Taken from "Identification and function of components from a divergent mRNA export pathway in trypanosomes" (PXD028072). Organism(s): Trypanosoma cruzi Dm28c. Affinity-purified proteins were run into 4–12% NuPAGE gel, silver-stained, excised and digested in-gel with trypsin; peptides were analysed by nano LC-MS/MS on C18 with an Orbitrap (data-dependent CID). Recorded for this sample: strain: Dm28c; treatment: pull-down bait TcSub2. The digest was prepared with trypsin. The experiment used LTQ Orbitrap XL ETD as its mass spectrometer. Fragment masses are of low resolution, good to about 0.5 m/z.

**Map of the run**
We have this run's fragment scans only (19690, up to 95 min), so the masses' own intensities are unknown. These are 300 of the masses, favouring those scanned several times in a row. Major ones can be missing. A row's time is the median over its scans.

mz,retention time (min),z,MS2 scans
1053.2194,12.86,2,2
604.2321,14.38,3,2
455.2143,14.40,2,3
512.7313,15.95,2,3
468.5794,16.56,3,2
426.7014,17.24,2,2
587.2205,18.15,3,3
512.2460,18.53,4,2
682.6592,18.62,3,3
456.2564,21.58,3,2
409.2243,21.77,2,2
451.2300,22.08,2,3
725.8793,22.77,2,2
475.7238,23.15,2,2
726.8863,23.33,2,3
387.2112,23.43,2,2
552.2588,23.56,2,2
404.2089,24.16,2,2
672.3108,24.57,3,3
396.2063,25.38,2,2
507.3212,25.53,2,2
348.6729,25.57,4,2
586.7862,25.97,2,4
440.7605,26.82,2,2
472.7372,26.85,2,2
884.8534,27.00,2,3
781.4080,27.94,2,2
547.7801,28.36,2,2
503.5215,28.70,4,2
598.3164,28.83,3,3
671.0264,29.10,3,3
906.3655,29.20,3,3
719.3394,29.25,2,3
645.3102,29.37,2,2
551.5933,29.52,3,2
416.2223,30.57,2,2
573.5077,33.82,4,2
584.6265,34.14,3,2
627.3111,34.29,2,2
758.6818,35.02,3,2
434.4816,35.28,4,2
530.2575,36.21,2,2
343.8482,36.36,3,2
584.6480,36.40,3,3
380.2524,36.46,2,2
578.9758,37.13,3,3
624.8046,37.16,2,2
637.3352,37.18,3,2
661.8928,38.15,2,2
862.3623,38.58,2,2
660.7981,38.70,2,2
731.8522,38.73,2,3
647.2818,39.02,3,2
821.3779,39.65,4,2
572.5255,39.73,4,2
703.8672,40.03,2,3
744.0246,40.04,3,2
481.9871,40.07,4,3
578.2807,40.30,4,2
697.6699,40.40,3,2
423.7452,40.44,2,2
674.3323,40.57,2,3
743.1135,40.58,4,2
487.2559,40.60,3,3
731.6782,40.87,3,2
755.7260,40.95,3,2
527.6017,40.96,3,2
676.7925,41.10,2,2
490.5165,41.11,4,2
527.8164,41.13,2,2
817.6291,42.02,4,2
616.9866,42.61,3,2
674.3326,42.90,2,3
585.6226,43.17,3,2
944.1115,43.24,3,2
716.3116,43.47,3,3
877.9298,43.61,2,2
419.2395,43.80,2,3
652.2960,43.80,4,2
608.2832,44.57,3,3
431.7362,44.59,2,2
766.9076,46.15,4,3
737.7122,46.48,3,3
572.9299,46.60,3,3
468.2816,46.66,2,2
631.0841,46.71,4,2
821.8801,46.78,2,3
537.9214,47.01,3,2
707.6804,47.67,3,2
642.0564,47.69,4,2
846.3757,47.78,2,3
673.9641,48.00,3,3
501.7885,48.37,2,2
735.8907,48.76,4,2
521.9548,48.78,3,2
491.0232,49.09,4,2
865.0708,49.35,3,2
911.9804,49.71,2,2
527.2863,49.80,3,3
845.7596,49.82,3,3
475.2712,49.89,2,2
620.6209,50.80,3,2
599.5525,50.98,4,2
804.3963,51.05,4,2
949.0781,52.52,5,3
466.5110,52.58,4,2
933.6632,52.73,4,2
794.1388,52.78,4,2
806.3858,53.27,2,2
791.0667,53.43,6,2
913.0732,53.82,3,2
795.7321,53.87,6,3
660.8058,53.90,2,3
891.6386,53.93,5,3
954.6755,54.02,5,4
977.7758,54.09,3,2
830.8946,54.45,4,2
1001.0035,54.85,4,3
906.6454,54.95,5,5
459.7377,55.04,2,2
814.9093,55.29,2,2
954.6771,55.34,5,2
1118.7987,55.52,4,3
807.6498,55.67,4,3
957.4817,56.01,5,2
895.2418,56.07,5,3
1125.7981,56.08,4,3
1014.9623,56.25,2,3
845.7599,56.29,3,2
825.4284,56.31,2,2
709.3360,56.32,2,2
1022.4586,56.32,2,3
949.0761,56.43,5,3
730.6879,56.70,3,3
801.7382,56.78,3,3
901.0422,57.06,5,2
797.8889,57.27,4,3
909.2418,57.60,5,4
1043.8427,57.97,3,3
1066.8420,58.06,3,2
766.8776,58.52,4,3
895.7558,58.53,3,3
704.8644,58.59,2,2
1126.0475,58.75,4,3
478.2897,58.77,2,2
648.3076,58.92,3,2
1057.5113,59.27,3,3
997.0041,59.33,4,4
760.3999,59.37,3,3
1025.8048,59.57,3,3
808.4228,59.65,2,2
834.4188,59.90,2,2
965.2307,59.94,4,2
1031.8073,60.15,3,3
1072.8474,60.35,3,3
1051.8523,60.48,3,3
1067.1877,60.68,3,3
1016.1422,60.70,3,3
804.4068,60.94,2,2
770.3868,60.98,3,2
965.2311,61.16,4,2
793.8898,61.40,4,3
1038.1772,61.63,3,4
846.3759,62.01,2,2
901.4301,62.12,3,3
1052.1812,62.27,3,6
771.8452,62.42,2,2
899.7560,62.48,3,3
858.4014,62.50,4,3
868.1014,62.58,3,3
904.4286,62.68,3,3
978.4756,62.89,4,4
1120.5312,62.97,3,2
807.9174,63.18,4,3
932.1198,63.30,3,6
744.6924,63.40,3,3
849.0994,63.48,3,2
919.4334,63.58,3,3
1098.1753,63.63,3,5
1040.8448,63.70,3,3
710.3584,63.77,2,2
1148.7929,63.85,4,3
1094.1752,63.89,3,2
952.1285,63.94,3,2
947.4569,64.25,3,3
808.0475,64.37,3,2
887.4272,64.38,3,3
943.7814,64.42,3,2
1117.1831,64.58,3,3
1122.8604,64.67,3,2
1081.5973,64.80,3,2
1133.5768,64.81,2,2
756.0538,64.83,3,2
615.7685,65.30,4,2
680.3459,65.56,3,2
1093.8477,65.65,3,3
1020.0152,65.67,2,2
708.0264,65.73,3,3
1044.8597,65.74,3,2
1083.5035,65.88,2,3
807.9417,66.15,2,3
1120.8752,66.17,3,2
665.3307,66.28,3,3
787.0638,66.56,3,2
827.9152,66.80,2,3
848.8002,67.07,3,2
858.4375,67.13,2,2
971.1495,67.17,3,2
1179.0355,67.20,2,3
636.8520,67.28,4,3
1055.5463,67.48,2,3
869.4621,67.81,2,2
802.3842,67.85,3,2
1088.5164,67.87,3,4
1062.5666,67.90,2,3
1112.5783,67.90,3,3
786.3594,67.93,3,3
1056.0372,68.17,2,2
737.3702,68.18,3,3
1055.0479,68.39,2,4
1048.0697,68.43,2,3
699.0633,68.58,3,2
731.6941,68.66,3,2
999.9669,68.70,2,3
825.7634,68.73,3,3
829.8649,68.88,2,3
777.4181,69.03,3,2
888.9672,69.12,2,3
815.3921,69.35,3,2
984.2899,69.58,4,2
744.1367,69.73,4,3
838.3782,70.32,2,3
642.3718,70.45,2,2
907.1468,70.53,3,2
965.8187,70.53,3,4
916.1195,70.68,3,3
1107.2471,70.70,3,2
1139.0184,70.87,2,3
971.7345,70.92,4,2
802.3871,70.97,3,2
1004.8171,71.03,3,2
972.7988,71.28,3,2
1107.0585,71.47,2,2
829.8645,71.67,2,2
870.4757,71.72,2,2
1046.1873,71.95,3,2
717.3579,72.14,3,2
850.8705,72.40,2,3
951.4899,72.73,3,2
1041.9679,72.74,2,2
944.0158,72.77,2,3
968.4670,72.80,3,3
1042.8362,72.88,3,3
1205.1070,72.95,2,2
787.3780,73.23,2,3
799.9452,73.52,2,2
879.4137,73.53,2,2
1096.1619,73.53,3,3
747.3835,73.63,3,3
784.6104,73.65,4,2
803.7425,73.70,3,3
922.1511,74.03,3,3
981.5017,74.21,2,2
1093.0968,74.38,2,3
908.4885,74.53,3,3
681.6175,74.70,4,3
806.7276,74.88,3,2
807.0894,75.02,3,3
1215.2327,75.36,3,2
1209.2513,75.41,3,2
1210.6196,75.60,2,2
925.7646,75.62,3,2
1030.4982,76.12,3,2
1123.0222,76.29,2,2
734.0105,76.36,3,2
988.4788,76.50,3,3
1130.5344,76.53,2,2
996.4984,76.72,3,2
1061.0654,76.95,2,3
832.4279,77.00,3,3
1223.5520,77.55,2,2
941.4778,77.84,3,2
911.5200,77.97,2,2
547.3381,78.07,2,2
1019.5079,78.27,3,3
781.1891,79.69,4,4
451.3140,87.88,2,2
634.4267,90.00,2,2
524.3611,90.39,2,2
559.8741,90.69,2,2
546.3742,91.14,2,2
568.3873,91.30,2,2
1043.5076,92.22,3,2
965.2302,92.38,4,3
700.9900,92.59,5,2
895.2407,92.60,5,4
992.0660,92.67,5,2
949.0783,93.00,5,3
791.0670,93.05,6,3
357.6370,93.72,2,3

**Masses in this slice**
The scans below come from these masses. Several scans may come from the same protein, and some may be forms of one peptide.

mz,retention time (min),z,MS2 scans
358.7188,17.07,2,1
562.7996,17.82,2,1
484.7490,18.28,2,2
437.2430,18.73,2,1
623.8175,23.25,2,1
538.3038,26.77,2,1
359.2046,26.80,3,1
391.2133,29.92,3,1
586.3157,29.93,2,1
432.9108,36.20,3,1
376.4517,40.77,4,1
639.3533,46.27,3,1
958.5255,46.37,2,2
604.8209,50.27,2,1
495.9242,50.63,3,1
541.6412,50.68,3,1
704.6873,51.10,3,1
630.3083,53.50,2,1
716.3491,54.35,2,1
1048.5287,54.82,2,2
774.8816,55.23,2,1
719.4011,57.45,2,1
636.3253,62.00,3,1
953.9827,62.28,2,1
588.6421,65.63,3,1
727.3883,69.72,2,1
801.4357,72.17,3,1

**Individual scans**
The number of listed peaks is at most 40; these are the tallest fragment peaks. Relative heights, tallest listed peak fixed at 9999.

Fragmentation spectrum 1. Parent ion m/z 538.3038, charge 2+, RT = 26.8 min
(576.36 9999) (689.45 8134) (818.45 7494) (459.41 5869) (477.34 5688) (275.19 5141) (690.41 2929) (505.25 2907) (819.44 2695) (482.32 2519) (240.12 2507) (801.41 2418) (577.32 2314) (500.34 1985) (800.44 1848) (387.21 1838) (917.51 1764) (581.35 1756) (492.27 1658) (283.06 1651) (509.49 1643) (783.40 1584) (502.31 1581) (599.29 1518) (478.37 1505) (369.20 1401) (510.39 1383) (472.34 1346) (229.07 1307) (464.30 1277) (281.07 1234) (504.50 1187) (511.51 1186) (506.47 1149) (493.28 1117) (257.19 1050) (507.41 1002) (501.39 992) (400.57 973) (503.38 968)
Peptide matches: {"GTVEIVSDKK": 0.99}
Ion assignments:
y_2	275.19
y_4	477.34
y_5	576.36
y_6	689.45
y_7	818.45
y_8	917.51
y_8++	459.41
b_4	387.21
b_5	500.34
b_6	599.29
b_8	801.41
y_2-H2O	257.19
y_7-H2O	800.44
b_3-H2O	240.12
b_4-H2O	369.20
b_5-H2O	482.32
b_6-H2O	581.35
b_8-H2O	783.40
a_5	472.34
y_4 isotope	478.37
y_5 isotope	577.32
y_6 isotope	690.41
y_7 isotope	819.44

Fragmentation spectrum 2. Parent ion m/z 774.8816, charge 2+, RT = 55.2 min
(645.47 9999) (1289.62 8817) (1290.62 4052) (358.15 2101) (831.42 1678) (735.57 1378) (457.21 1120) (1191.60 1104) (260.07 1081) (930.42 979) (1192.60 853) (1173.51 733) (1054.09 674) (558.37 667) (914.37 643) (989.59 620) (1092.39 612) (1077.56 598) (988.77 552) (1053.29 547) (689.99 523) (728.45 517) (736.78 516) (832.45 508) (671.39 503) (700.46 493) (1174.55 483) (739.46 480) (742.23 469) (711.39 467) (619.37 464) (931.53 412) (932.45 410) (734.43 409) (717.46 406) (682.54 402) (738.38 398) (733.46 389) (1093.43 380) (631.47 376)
Peptide matches: {"MQPDFVC[Carbamidomethyl]LTVPNK": 0.99}
Ion assignments:
y_3	358.15
y_4	457.21
y_5	558.37
y_6	671.39
y_7	831.42
y_8	930.42
y_9	1077.56
y_10	1192.60
y_11	1289.62
y_11++	645.47
b_2	260.07
b_5	619.37
b_9	1092.39
b_10	1191.60
b_10-H2O	1173.51
y_7 isotope	832.45
y_8 isotope	931.53
b_9 isotope	1093.43
y_11 isotope	1290.62

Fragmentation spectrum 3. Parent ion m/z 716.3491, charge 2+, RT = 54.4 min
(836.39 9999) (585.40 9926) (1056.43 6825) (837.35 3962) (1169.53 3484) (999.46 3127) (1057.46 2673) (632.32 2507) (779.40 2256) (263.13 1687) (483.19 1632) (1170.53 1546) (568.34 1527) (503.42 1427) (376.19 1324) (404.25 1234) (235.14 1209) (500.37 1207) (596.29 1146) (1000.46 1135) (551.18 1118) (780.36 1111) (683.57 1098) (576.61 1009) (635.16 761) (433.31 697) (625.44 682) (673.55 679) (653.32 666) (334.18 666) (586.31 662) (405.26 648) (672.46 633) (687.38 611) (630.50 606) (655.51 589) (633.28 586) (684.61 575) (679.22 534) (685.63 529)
Peptide matches: {"YVIGYGFEVNDR": 0.99}
Ion assignments:
y_3	404.25
y_4	503.42
y_5	632.32
y_6	779.40
y_7	836.39
y_8	999.46
y_8++	500.37
y_9	1056.43
y_10	1169.53
y_10++	585.40
b_2	263.13
b_3	376.19
b_4	433.31
b_5	596.29
b_6	653.32
a_2	235.14
a_5	568.34
y_5 isotope	633.28
y_6 isotope	780.36
y_7 isotope	837.35
y_8 isotope	1000.46
y_9 isotope	1057.46
y_10 isotope	1170.53

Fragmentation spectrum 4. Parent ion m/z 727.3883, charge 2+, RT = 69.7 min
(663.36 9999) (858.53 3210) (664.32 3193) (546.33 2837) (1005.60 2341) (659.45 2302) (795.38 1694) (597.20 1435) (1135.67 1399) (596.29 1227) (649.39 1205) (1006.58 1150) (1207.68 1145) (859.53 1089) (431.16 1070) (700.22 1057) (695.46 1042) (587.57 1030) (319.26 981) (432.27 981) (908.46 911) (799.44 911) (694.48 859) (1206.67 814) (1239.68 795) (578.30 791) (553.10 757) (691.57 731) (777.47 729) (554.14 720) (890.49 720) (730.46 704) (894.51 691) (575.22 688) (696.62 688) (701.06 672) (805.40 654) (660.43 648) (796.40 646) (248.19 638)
Peptide matches: {"[Acetyl]-ATSFFQALNIATK": 0.80}
Ion assignments:
y_2	248.19
y_3	319.26
y_4	432.27
y_5	546.33
y_6	659.45
y_7	730.46
y_8	858.53
y_9	1005.60
y_11	1239.68
b_5	596.29
b_7	795.38
b_8	908.46
b_11	1206.67
b_4-H2O	431.16
b_5-H2O	578.30
b_7-H2O	777.47
b_8-H2O	890.49
b_10 or y_10-NH3	1135.67
y_6 isotope	660.43
b_7 isotope	796.40
y_8 isotope	859.53
y_9 isotope	1006.58

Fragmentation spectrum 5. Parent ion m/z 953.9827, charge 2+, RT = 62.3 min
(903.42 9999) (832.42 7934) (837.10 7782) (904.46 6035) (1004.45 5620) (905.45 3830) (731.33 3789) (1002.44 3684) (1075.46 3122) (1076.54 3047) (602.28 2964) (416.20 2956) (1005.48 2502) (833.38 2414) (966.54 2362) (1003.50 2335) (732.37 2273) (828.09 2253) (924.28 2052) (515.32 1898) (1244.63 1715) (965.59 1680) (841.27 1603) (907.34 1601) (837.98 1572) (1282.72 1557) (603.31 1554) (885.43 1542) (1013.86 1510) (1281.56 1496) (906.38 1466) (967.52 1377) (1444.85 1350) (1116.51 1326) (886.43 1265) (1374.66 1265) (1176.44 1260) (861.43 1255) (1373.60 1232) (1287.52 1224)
Peptide matches: {"AYPMAEELVATESVIQR": 0.99}
Ion assignments:
y_3	416.20
y_4	515.32
y_5	602.28
y_6	731.33
y_7	832.42
y_8	903.42
y_9	1002.44
y_11	1244.63
y_12	1373.60
y_13	1444.85
y_15++	837.10
b_9	1004.45
b_10	1075.46
b_11	1176.44
y_8-H2O	885.43
y_15-H2O++	828.09
b_12-H2O	1287.52
b_13-H2O	1374.66
y_5 isotope	603.31
y_6 isotope	732.37
y_7 isotope	833.38
y_8 isotope	904.46
y_9 isotope	1003.50
b_9 isotope	1005.48

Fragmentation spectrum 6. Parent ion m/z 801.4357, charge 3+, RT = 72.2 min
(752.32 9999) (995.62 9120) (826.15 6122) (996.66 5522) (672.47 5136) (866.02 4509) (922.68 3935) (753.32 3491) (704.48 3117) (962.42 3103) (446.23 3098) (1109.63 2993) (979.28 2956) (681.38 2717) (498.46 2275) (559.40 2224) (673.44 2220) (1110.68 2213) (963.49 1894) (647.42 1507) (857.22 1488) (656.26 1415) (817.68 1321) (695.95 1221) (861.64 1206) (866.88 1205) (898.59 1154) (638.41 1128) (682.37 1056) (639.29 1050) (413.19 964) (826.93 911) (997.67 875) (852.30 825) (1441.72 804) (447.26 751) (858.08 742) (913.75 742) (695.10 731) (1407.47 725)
Peptide matches: {"DTHGGGGVAPISDENPLIIISVLK": 0.90}
Ion assignments:
y_4	446.23
y_5	559.40
y_6	672.47
y_8	898.59
y_9	995.62
y_9++	498.46
y_10	1109.63
y_15++	826.15
y_16++	861.64
b_8	681.38
b_9	752.32
b_11	962.42
b_14++	647.42
b_15	1407.47
b_15++	704.48
b_18++	866.02
b_19++	922.68
b_20++	979.28
b_14-H2O++	638.41
b_15-H2O++	695.10
y_4 isotope	447.26
y_6 isotope	673.44
b_8 isotope	682.37
b_9 isotope	753.32
b_11 isotope	963.49
y_10 isotope	1110.68

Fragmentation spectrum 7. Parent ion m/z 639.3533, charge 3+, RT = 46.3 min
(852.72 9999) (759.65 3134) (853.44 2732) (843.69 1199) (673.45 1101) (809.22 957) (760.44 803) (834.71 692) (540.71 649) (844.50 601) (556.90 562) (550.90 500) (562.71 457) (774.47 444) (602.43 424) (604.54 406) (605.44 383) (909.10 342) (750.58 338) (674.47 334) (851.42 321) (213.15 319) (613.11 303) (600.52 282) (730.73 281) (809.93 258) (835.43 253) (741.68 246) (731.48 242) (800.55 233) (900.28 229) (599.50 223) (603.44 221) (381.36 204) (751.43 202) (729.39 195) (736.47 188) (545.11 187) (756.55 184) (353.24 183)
Peptide matches: {"VLSVGDRVDNSTATLLQK": 0.90}
Ion assignments:
y_5	602.43
y_6	673.45
y_7	774.47
y_14++	759.65
y_15++	809.22
y_16++	852.72
y_17++	909.10
b_2	213.15
y_16-H2O++ or y_8-H2O	843.69
y_5 isotope	603.44
y_6 isotope	674.47

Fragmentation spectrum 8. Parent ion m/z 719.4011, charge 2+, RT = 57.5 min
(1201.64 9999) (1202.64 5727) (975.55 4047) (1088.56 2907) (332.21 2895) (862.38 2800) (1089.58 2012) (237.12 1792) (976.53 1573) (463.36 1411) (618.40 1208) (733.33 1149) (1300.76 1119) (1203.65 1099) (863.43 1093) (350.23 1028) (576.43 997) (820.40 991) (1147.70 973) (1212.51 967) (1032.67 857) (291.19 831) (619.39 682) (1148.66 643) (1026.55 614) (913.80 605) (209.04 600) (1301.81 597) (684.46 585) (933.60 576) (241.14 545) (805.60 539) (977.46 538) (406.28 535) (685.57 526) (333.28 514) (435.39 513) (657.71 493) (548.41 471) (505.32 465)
Peptide matches: {"HVLILEDIVDSGK": 0.99}
Ion assignments:
y_3	291.19
y_4	406.28
y_5	505.32
y_6	618.40
y_7	733.33
y_8	862.38
y_9	975.55
y_10	1088.56
y_11	1201.64
y_12	1300.76
b_2	237.12
b_3	350.23
b_4	463.36
b_5	576.43
b_7	820.40
b_8	933.60
b_9	1032.67
b_10	1147.70
b_3-H2O	332.21
a_2	209.04
a_4	435.39
a_5	548.41
y_8 isotope	863.43
y_9 isotope	976.53
y_10 isotope	1089.58
b_10 isotope	1148.66
y_11 isotope	1202.64
y_12 isotope	1301.81

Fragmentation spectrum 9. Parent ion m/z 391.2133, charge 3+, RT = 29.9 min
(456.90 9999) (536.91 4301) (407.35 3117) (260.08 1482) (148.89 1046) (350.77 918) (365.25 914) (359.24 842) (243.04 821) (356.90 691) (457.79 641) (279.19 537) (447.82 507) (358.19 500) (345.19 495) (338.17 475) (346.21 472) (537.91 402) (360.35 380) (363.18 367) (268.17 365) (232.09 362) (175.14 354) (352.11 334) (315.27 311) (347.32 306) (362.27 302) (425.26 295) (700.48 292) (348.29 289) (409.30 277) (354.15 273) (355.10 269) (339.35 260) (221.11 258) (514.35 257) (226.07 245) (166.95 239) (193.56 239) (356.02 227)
Peptide matches: {"VC[Carbamidomethyl]VLADKPGGR": 0.99}
Ion assignments:
y_1	175.14
y_5	514.35
y_6++	315.27
y_7	700.48
y_7++	350.77
y_8++	407.35
y_9++	456.90
y_10++	536.91
b_2	260.08
b_3	359.24
b_2-NH3	243.04

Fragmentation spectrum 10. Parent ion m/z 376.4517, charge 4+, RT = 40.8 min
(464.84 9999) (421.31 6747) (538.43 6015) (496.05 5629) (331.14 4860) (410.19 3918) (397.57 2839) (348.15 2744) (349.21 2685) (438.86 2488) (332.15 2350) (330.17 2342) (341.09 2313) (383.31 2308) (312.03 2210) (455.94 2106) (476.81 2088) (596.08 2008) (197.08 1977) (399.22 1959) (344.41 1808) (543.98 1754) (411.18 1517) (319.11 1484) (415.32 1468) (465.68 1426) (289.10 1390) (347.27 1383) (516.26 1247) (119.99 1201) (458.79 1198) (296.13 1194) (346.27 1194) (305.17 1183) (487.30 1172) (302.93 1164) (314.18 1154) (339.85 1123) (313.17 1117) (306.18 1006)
Peptide matches: {"QIADFYRPLSHR": 0.99}
Ion assignments:
y_2	312.03
y_3	399.22
y_6++	383.31
y_7++	464.84
y_8++	538.43
y_10+++	421.31
b_8++	496.05
b_4-H2O	410.19
imm F	119.99
b_4-H2O isotope	411.18

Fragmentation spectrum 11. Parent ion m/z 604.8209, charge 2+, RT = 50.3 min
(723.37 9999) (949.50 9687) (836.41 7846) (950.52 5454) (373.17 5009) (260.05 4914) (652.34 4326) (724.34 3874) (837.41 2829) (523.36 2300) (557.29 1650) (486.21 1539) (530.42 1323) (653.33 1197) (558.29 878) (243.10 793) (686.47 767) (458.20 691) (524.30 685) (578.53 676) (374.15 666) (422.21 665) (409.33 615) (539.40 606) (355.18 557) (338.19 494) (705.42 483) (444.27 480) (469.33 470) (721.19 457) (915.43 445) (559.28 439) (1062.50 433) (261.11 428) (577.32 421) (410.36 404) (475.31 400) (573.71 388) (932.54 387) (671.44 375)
Peptide matches: {"MQLLAETQFK": 0.99}
Ion assignments:
y_3	422.21
y_4	523.36
y_5	652.34
y_6	723.37
y_7	836.41
y_8	949.50
y_8++	475.31
b_2	260.05
b_3	373.17
b_4	486.21
b_5	557.29
b_6	686.47
b_8	915.43
b_9	1062.50
y_6-H2O	705.42
y_8-NH3	932.54
y_9-H2O++	530.42
b_2-NH3	243.10
b_3-H2O	355.18
b_4-NH3	469.33
a_4	458.20
b_3 isotope	374.15
y_4 isotope	524.30
y_5 isotope	653.33
y_6 isotope	724.34
y_7 isotope	837.41
y_8 isotope	950.52

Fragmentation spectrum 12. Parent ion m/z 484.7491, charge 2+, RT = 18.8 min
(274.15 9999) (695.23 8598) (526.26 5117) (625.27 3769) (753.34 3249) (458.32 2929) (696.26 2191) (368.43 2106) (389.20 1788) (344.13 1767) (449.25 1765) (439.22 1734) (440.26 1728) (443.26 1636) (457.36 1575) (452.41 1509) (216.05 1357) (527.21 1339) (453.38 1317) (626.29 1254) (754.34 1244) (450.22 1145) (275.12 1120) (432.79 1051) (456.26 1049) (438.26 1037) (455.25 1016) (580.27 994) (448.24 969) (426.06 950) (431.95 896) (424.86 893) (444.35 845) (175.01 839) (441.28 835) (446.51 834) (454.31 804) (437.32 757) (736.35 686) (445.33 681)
Peptide matches: {"SQQVHDVR": 0.99}
Ion assignments:
y_1	175.01
y_2	274.15
y_3	389.20
y_4	526.26
y_5	625.27
y_6	753.34
b_2	216.05
b_3	344.13
b_4	443.26
b_5	580.27
b_6	695.23
y_6-NH3	736.35
y_4 isotope	527.21
y_5 isotope	626.29
b_6 isotope	696.26
y_6 isotope	754.34

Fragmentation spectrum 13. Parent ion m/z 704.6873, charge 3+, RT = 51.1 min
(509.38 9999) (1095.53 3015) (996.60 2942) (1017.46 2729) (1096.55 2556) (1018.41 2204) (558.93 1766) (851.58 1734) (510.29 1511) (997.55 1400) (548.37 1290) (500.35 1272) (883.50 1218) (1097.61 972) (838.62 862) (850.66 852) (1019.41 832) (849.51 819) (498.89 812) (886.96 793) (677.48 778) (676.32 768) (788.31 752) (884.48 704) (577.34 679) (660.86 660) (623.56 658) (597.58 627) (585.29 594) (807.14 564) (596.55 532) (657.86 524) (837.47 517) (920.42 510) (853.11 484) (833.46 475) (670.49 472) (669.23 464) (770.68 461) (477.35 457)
Peptide matches: {"VGAIAPC[Carbamidomethyl]DVIVPAGNTGM[Oxidation]EPK": 0.90}
Ion assignments:
y_5	577.34
y_8	849.51
y_9	920.42
y_10	1017.46
y_11++	558.93
b_9	883.50
b_10	996.60
b_10++	498.89
b_11	1095.53
b_11++	548.37
b_14++	660.86
y_10-H2O++	500.35
b_13-H2O++	623.56
b_6 or y_10++	509.38
b_9 isotope	884.48
b_10 isotope	997.55
y_10 isotope	1018.41
b_11 isotope	1096.55

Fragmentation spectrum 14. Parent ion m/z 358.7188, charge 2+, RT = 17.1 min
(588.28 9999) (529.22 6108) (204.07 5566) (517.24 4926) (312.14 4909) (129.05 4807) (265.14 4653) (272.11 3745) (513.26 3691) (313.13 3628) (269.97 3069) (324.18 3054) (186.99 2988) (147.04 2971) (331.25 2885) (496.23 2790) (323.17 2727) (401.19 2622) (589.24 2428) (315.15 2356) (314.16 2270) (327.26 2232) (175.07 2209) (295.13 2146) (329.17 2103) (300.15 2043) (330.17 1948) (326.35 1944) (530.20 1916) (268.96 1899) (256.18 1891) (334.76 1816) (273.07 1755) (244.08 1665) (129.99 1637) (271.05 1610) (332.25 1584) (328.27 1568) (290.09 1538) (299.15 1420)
Peptide matches: {"KAALEGK": 0.80}
Ion assignments:
y_1	147.04
y_2	204.07
y_5	517.24
y_6	588.28
b_5	513.26
y_1-H2O	129.05
y_3-H2O	315.15
b_5-NH3	496.23
y_6 isotope	589.24

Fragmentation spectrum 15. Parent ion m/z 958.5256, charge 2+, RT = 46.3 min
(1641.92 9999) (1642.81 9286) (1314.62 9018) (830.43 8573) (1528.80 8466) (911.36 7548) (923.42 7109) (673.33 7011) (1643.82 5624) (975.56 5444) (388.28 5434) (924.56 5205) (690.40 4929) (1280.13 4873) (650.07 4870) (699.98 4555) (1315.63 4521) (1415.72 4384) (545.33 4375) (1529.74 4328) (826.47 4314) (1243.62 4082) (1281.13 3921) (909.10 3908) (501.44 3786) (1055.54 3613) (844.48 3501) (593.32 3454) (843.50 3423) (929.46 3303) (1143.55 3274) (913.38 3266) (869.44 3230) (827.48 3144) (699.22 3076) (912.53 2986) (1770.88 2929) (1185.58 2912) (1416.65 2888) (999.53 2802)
Peptide matches: {"VLSVGDRVDNSTATLLQK": 0.99}
Ion assignments:
y_3	388.28
y_4	501.44
y_9	975.56
y_17++	909.10
b_8	826.47
b_10	1055.54
b_12	1243.62
b_13	1314.62
b_14	1415.72
b_15	1528.80
b_16	1641.92
y_6 or y_12++	673.33
b_13 isotope	1315.63
b_14 isotope	1416.65
b_15 isotope	1529.74
b_16 isotope	1642.81

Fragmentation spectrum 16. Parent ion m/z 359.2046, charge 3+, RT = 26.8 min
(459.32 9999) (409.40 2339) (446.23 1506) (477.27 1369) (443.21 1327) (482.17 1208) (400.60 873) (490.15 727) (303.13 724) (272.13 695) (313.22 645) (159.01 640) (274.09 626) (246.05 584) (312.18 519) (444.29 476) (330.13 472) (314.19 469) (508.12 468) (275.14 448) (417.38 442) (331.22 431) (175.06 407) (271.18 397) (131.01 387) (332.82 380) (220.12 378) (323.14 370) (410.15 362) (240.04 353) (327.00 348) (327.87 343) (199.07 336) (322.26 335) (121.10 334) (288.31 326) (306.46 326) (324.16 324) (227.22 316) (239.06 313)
Peptide matches: {"GTVEIVSDKK": 0.98}
Ion assignments:
y_4	477.27
y_7++	409.40
y_8++	459.32
b_2	159.01
b_5-H2O	482.17
a_2	131.01

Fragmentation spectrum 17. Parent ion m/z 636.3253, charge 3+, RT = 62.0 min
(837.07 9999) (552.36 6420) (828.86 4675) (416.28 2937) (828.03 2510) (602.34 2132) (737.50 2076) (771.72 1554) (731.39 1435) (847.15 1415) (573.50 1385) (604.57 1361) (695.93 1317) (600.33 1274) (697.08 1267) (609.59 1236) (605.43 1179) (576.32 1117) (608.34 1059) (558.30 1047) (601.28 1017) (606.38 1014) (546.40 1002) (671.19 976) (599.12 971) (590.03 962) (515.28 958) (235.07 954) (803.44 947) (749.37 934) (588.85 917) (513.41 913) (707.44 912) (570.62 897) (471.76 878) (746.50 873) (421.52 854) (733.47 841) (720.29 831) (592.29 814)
The same neutral mass as scan 5, in a different charge state and at about the same time. The peaks in common include that scan's y_3, y_4, y_5, y_6 and y_15++.
Peptide matches: {"AYPMAEELVATESVIQR": 0.90}
Ion assignments:
y_3	416.28
y_4	515.28
y_5	602.34
y_6	731.39
y_10++	558.30
y_15++	837.07
b_2	235.07
b_11++	588.85
b_14++	746.50
b_14-H2O++	737.50

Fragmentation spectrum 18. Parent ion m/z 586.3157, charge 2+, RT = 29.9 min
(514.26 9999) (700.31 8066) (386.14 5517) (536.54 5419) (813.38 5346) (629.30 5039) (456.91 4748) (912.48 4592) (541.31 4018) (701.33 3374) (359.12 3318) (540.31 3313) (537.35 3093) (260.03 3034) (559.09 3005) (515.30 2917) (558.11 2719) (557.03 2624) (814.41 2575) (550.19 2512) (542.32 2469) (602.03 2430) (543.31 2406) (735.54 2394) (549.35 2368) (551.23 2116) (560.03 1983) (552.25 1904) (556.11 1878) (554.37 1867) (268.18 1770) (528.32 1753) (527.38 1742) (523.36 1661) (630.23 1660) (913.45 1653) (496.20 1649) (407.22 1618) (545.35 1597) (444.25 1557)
Same neutral mass as scan 9, in a different charge state and at about the same time. The peaks in common include that scan's b_2, b_3, y_5, y_7, y_8++ and y_9++.
Peptide matches: {"VC[Carbamidomethyl]VLADKPGGR": 0.99}
Ion assignments:
y_4	386.14
y_5	514.26
y_6	629.30
y_7	700.31
y_8	813.38
y_8++	407.22
y_9	912.48
y_9++	456.91
b_2	260.03
b_3	359.12
y_5-H2O	496.20
a_4	444.25
y_5 isotope	515.30
y_6 isotope	630.23
y_7 isotope	701.33
y_8 isotope	814.41
y_9 isotope	913.45

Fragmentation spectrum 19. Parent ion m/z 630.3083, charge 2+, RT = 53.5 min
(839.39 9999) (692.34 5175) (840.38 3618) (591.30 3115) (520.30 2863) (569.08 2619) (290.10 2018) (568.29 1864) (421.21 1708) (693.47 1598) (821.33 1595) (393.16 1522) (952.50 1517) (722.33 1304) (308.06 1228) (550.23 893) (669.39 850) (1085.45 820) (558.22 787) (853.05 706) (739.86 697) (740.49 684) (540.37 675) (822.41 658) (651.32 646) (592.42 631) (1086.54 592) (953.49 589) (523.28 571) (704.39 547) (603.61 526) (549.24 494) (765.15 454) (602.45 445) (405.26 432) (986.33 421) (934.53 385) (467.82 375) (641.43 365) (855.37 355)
Peptide matches: {"GSYIFTADMVR": 0.99}
Ion assignments:
y_3	405.26
y_4	520.30
y_5	591.30
y_6	692.34
y_7	839.39
y_8	952.50
y_9++	558.22
b_3	308.06
b_4	421.21
b_5	568.29
b_6	669.39
b_7	740.49
b_8	855.37
b_9	986.33
b_10	1085.45
y_7-H2O	821.33
y_8-H2O	934.53
y_8-H2O++	467.82
y_9-H2O++	549.24
b_3-H2O	290.10
b_5-H2O	550.23
b_6-H2O	651.32
b_7-H2O	722.33
a_4	393.16
a_5	540.37
a_6	641.43
y_5 isotope	592.42
y_6 isotope	693.47
y_7 isotope	840.38
y_8 isotope	953.49
b_10 isotope	1086.54

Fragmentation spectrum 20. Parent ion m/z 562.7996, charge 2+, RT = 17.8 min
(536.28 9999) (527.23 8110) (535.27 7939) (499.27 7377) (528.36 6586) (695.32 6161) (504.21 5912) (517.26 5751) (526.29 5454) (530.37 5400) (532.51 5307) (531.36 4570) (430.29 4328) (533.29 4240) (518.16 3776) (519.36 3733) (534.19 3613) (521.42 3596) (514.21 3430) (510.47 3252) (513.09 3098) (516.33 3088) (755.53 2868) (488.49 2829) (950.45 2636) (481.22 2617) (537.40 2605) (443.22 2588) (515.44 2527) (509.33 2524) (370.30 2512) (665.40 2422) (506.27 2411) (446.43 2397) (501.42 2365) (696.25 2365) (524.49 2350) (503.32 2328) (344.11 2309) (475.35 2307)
Relative to scan 12, this peptide measures about 156.10 Da heavier. Recurring here: scan 12's b_3, b_4 and b_6. Moved by the same mass: that scan's y_2 to 430.29 (y_3 here).
Peptide matches: {"SQQVHDVRR": 0.70}
Ion assignments:
y_3	430.29
b_3	344.11
b_4	443.22
b_6	695.32
b_8	950.45
y_5-NH3	665.40
y_7-H2O++	446.43
b_6 isotope	696.25

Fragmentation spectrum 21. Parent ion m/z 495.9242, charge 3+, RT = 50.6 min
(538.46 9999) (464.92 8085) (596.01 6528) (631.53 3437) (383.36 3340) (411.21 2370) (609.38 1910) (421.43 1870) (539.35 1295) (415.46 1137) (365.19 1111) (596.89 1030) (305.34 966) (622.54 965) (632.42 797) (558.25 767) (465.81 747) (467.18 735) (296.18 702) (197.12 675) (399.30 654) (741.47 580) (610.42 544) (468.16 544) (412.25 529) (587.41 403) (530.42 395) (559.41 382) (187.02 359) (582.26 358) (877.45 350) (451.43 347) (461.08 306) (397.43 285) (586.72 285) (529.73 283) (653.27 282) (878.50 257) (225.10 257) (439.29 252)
Relative to scan 10, the neutral mass is about 17.03 Da lighter. The peaks in common include that scan's y_3, y_6++, y_7++, y_8++ and y_10+++.
Peptide matches: {"[Gln->pyro-Glu]-QIADFYRPLSHR": 0.99}
Ion assignments:
y_3	399.30
y_5	609.38
y_5++	305.34
y_6++	383.36
y_7++	464.92
y_8++	538.46
y_9++	596.01
y_10++	631.53
y_10+++	421.43
b_2	225.10
b_3	296.18
b_4	411.21
b_5	558.25
b_7	877.45
b_7++	439.29
y_10-H2O++	622.54
a_2	197.12
b_4 isotope	412.25
b_5 isotope	559.41
y_5 isotope	610.42

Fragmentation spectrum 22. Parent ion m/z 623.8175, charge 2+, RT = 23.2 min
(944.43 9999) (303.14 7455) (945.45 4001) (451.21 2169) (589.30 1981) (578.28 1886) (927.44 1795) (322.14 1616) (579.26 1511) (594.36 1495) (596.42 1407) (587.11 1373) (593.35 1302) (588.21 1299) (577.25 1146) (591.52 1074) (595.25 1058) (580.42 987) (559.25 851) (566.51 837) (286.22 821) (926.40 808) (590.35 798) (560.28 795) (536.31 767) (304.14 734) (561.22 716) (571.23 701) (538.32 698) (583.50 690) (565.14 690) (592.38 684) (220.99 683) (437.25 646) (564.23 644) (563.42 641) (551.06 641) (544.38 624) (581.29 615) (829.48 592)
Peptide matches: {"RPNAYVQDQR": 0.90}
Ion assignments:
y_2	303.14
b_7	829.48
b_8	944.43
y_2-NH3	286.22
b_8-H2O	926.40
b_8-NH3	927.44
b_8 isotope	945.45

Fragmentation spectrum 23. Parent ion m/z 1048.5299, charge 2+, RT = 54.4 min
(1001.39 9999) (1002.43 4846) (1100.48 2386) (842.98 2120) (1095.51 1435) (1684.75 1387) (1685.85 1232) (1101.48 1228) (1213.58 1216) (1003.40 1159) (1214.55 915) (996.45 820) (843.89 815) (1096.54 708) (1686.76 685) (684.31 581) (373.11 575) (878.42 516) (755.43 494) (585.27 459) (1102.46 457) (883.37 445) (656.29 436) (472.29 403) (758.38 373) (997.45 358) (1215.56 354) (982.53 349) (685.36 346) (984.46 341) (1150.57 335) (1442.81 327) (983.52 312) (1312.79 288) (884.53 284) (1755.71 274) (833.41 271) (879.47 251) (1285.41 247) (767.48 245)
Compared with scan 13, this peptide measures about 15.99 Da lighter. The peaks in common include scan 13's b_9, b_10 and b_11. Moved by the same mass: that scan's y_8 to 833.41, y_10 to 1001.39.
Peptide matches: {"VGAIAPC[Carbamidomethyl]DVIVPAGNTGMEPK": 0.90}
Ion assignments:
y_3	373.11
y_8	833.41
y_10	1001.39
y_11	1100.48
y_12	1213.58
y_16	1684.75
y_16++	842.98
y_17	1755.71
y_17++	878.42
b_9	883.37
b_10	996.45
b_11	1095.51
y_7-H2O	758.38
y_10-NH3	984.46
b_9 isotope	884.53
b_10 isotope	997.45
y_10 isotope	1002.43
b_11 isotope	1096.54
y_11 isotope	1101.48
y_12 isotope	1214.55
y_16 isotope	1685.85

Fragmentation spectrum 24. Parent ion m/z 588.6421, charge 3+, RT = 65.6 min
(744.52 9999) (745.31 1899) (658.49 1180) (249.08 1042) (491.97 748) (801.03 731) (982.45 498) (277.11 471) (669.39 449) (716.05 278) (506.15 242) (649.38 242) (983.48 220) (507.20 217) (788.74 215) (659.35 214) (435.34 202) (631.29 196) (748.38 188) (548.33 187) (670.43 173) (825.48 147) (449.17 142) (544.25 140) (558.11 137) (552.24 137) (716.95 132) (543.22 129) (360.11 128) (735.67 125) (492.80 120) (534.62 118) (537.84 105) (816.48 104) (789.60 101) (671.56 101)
Peptide matches: {"YLGDYGLPHVVDFLR": 0.99}
Ion assignments:
y_3	435.34
y_5	649.38
y_8	982.45
y_8++	491.97
y_11++	658.49
y_12++	716.05
y_13++	744.52
y_14++	801.03
b_2	277.11
b_6	669.39
a_2	249.08
b_6 isotope	670.43
y_8 isotope	983.48

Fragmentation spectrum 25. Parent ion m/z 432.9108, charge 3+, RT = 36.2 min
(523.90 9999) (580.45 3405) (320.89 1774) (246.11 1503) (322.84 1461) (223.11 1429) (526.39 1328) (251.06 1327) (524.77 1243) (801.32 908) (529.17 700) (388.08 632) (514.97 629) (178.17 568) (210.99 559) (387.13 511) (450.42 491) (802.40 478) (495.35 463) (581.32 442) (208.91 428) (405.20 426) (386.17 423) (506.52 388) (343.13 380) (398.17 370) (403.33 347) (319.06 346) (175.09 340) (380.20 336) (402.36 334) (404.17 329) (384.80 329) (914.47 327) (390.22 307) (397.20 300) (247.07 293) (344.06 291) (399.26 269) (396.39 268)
Peptide matches: {"HIFTLRPGEAR": 0.99}
Ion assignments:
y_1	175.09
y_2	246.11
y_5	529.17
y_6++	343.13
y_8++	450.42
y_9++	523.90
y_10++	580.45
b_2	251.06
b_3	398.17
b_6++	384.80
b_9++	526.39
b_3-H2O	380.20
a_2	223.11

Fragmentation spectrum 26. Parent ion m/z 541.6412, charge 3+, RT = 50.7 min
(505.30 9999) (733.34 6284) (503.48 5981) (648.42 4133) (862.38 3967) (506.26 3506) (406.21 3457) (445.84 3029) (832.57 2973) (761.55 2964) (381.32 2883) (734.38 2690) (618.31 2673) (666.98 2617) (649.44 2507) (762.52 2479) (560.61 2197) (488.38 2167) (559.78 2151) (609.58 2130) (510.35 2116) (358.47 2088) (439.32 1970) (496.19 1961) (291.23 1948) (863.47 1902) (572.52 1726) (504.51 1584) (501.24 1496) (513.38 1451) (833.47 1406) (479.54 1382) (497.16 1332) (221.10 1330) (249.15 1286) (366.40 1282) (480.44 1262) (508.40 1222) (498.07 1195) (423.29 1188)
Against scan 8, the neutral mass is about 185.11 Da heavier. The peaks in common include that scan's y_3, y_4, y_5, y_6, y_7 and y_8. Moved by the same mass: scan 8's b_4 to 648.42 (b_6 here), b_5 to 761.55 (b_7 here).
Peptide matches: {"GKHVLILEDIVDSGK": 0.99}
Ion assignments:
y_3	291.23
y_4	406.21
y_5	505.30
y_6	618.31
y_7	733.34
y_8	862.38
y_9++	488.38
b_6	648.42
b_7	761.55
b_7++	381.32
b_8++	445.84
b_9++	503.48
b_10++	559.78
b_11++	609.58
b_12++	666.98
y_5 isotope	506.26
y_7 isotope	734.38
y_8 isotope	863.47

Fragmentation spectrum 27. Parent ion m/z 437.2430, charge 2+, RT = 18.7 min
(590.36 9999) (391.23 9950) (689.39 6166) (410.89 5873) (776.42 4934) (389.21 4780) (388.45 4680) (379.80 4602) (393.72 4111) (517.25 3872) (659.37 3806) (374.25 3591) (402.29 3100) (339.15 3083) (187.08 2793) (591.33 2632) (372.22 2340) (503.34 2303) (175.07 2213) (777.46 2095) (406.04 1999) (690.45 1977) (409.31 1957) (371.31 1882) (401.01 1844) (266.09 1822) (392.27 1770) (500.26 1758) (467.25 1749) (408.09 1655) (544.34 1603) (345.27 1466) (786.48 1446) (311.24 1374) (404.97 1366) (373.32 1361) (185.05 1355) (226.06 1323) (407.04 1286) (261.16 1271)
Peptide matches: {"PSVSEAKR": 0.98}
Ion assignments:
y_1	175.07
y_3	374.25
y_4	503.34
y_5	590.36
y_6	689.39
y_6++	345.27
y_7	776.42
y_7++	389.21
b_2	185.05
b_4	371.31
b_5	500.26
b_3-H2O	266.09
y_5 isotope	591.33
y_6 isotope	690.45
y_7 isotope	777.46

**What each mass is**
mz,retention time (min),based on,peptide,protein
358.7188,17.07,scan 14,KAALEGK (uncertain),"a variant or close relative of Large ribosomal subunit protein uL10 (P26796), if the peptide is right"
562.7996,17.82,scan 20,SQQVHDVRR (uncertain),"Large ribosomal subunit protein uL10 (P26796), if the peptide is right"
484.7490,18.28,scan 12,SQQVHDVR,Large ribosomal subunit protein uL10 (P26796)
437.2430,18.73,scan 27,PSVSEAKR,Large ribosomal subunit protein uL10 (P26796)
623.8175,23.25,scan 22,RPNAYVQDQR,Putative retrotransposon hot spot (RHS) protein (A0A2V2UKQ7)
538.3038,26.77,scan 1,GTVEIVSDKK,Large ribosomal subunit protein uL10 (P26796)
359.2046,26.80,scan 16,GTVEIVSDKK,Large ribosomal subunit protein uL10 (P26796)
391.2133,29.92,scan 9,VC[Carbamidomethyl]VLADKPGGR,Hypoxanthine-guanine phosphoribosyltransferase (V5DEL0)
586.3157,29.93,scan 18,VC[Carbamidomethyl]VLADKPGGR,Hypoxanthine-guanine phosphoribosyltransferase (V5DEL0)
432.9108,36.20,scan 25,HIFTLRPGEAR,Hypoxanthine-guanine phosphoribosyltransferase (V5DEL0)
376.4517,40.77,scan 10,QIADFYRPLSHR,Hypoxanthine-guanine phosphoribosyltransferase (V5DEL0)
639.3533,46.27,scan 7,VLSVGDRVDNSTATLLQK,Large ribosomal subunit protein uL10 (P26796)
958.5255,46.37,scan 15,VLSVGDRVDNSTATLLQK,Large ribosomal subunit protein uL10 (P26796)
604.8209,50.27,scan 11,MQLLAETQFK,Hypoxanthine-guanine phosphoribosyltransferase (V5DEL0)
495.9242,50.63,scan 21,[Gln->pyro-Glu]-QIADFYRPLSHR,Hypoxanthine-guanine phosphoribosyltransferase (V5DEL0)
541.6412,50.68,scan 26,GKHVLILEDIVDSGK,Hypoxanthine-guanine phosphoribosyltransferase (V5DEL0)
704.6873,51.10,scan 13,VGAIAPC[Carbamidomethyl]DVIVPAGNTGM[Oxidation]EPK,Large ribosomal subunit protein uL10 (P26796)
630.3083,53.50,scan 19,GSYIFTADMVR,Hypoxanthine-guanine phosphoribosyltransferase (V5DEL0)
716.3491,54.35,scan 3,YVIGYGFEVNDR,Hypoxanthine-guanine phosphoribosyltransferase (V5DEL0)
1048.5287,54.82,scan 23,VGAIAPC[Carbamidomethyl]DVIVPAGNTGMEPK,Large ribosomal subunit protein uL10 (P26796)
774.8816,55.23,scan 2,MQPDFVC[Carbamidomethyl]LTVPNK,Hypoxanthine-guanine phosphoribosyltransferase (V5DEL0)
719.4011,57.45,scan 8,HVLILEDIVDSGK,Hypoxanthine-guanine phosphoribosyltransferase (V5DEL0)
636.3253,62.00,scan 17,AYPMAEELVATESVIQR,Hypoxanthine-guanine phosphoribosyltransferase (V5DEL0)
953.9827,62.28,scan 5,AYPMAEELVATESVIQR,Hypoxanthine-guanine phosphoribosyltransferase (V5DEL0)
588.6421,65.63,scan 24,YLGDYGLPHVVDFLR,Hypoxanthine-guanine phosphoribosyltransferase (V5DEL0)
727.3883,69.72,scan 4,[Acetyl]-ATSFFQALNIATK (uncertain),"Large ribosomal subunit protein uL10 (P26796), if the peptide is right"
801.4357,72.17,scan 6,DTHGGGGVAPISDENPLIIISVLK,Hypoxanthine-guanine phosphoribosyltransferase (V5DEL0)

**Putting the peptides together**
- Scans 1, 7, 12, 13, 15, 16, 23 and 27: 5 peptides of Large ribosomal subunit protein uL10 (P26796). These scans cover residues 2-9, 35-42, 120-140 and 157-184 of its 323 residues. Scans 4, 14 and 20 may belong here too.
- Scans 2, 3, 5, 6, 8, 9, 10, 11, 17, 18, 19, 21, 24, 25 and 26: 12 peptides of Hypoxanthine-guanine phosphoribosyltransferase (TCDM_05590, V5DEL0). These scans cover residues 103-119, 127-188, 201-210, 214-228, 248-258, 262-286 and 292-302 of its 308 residues.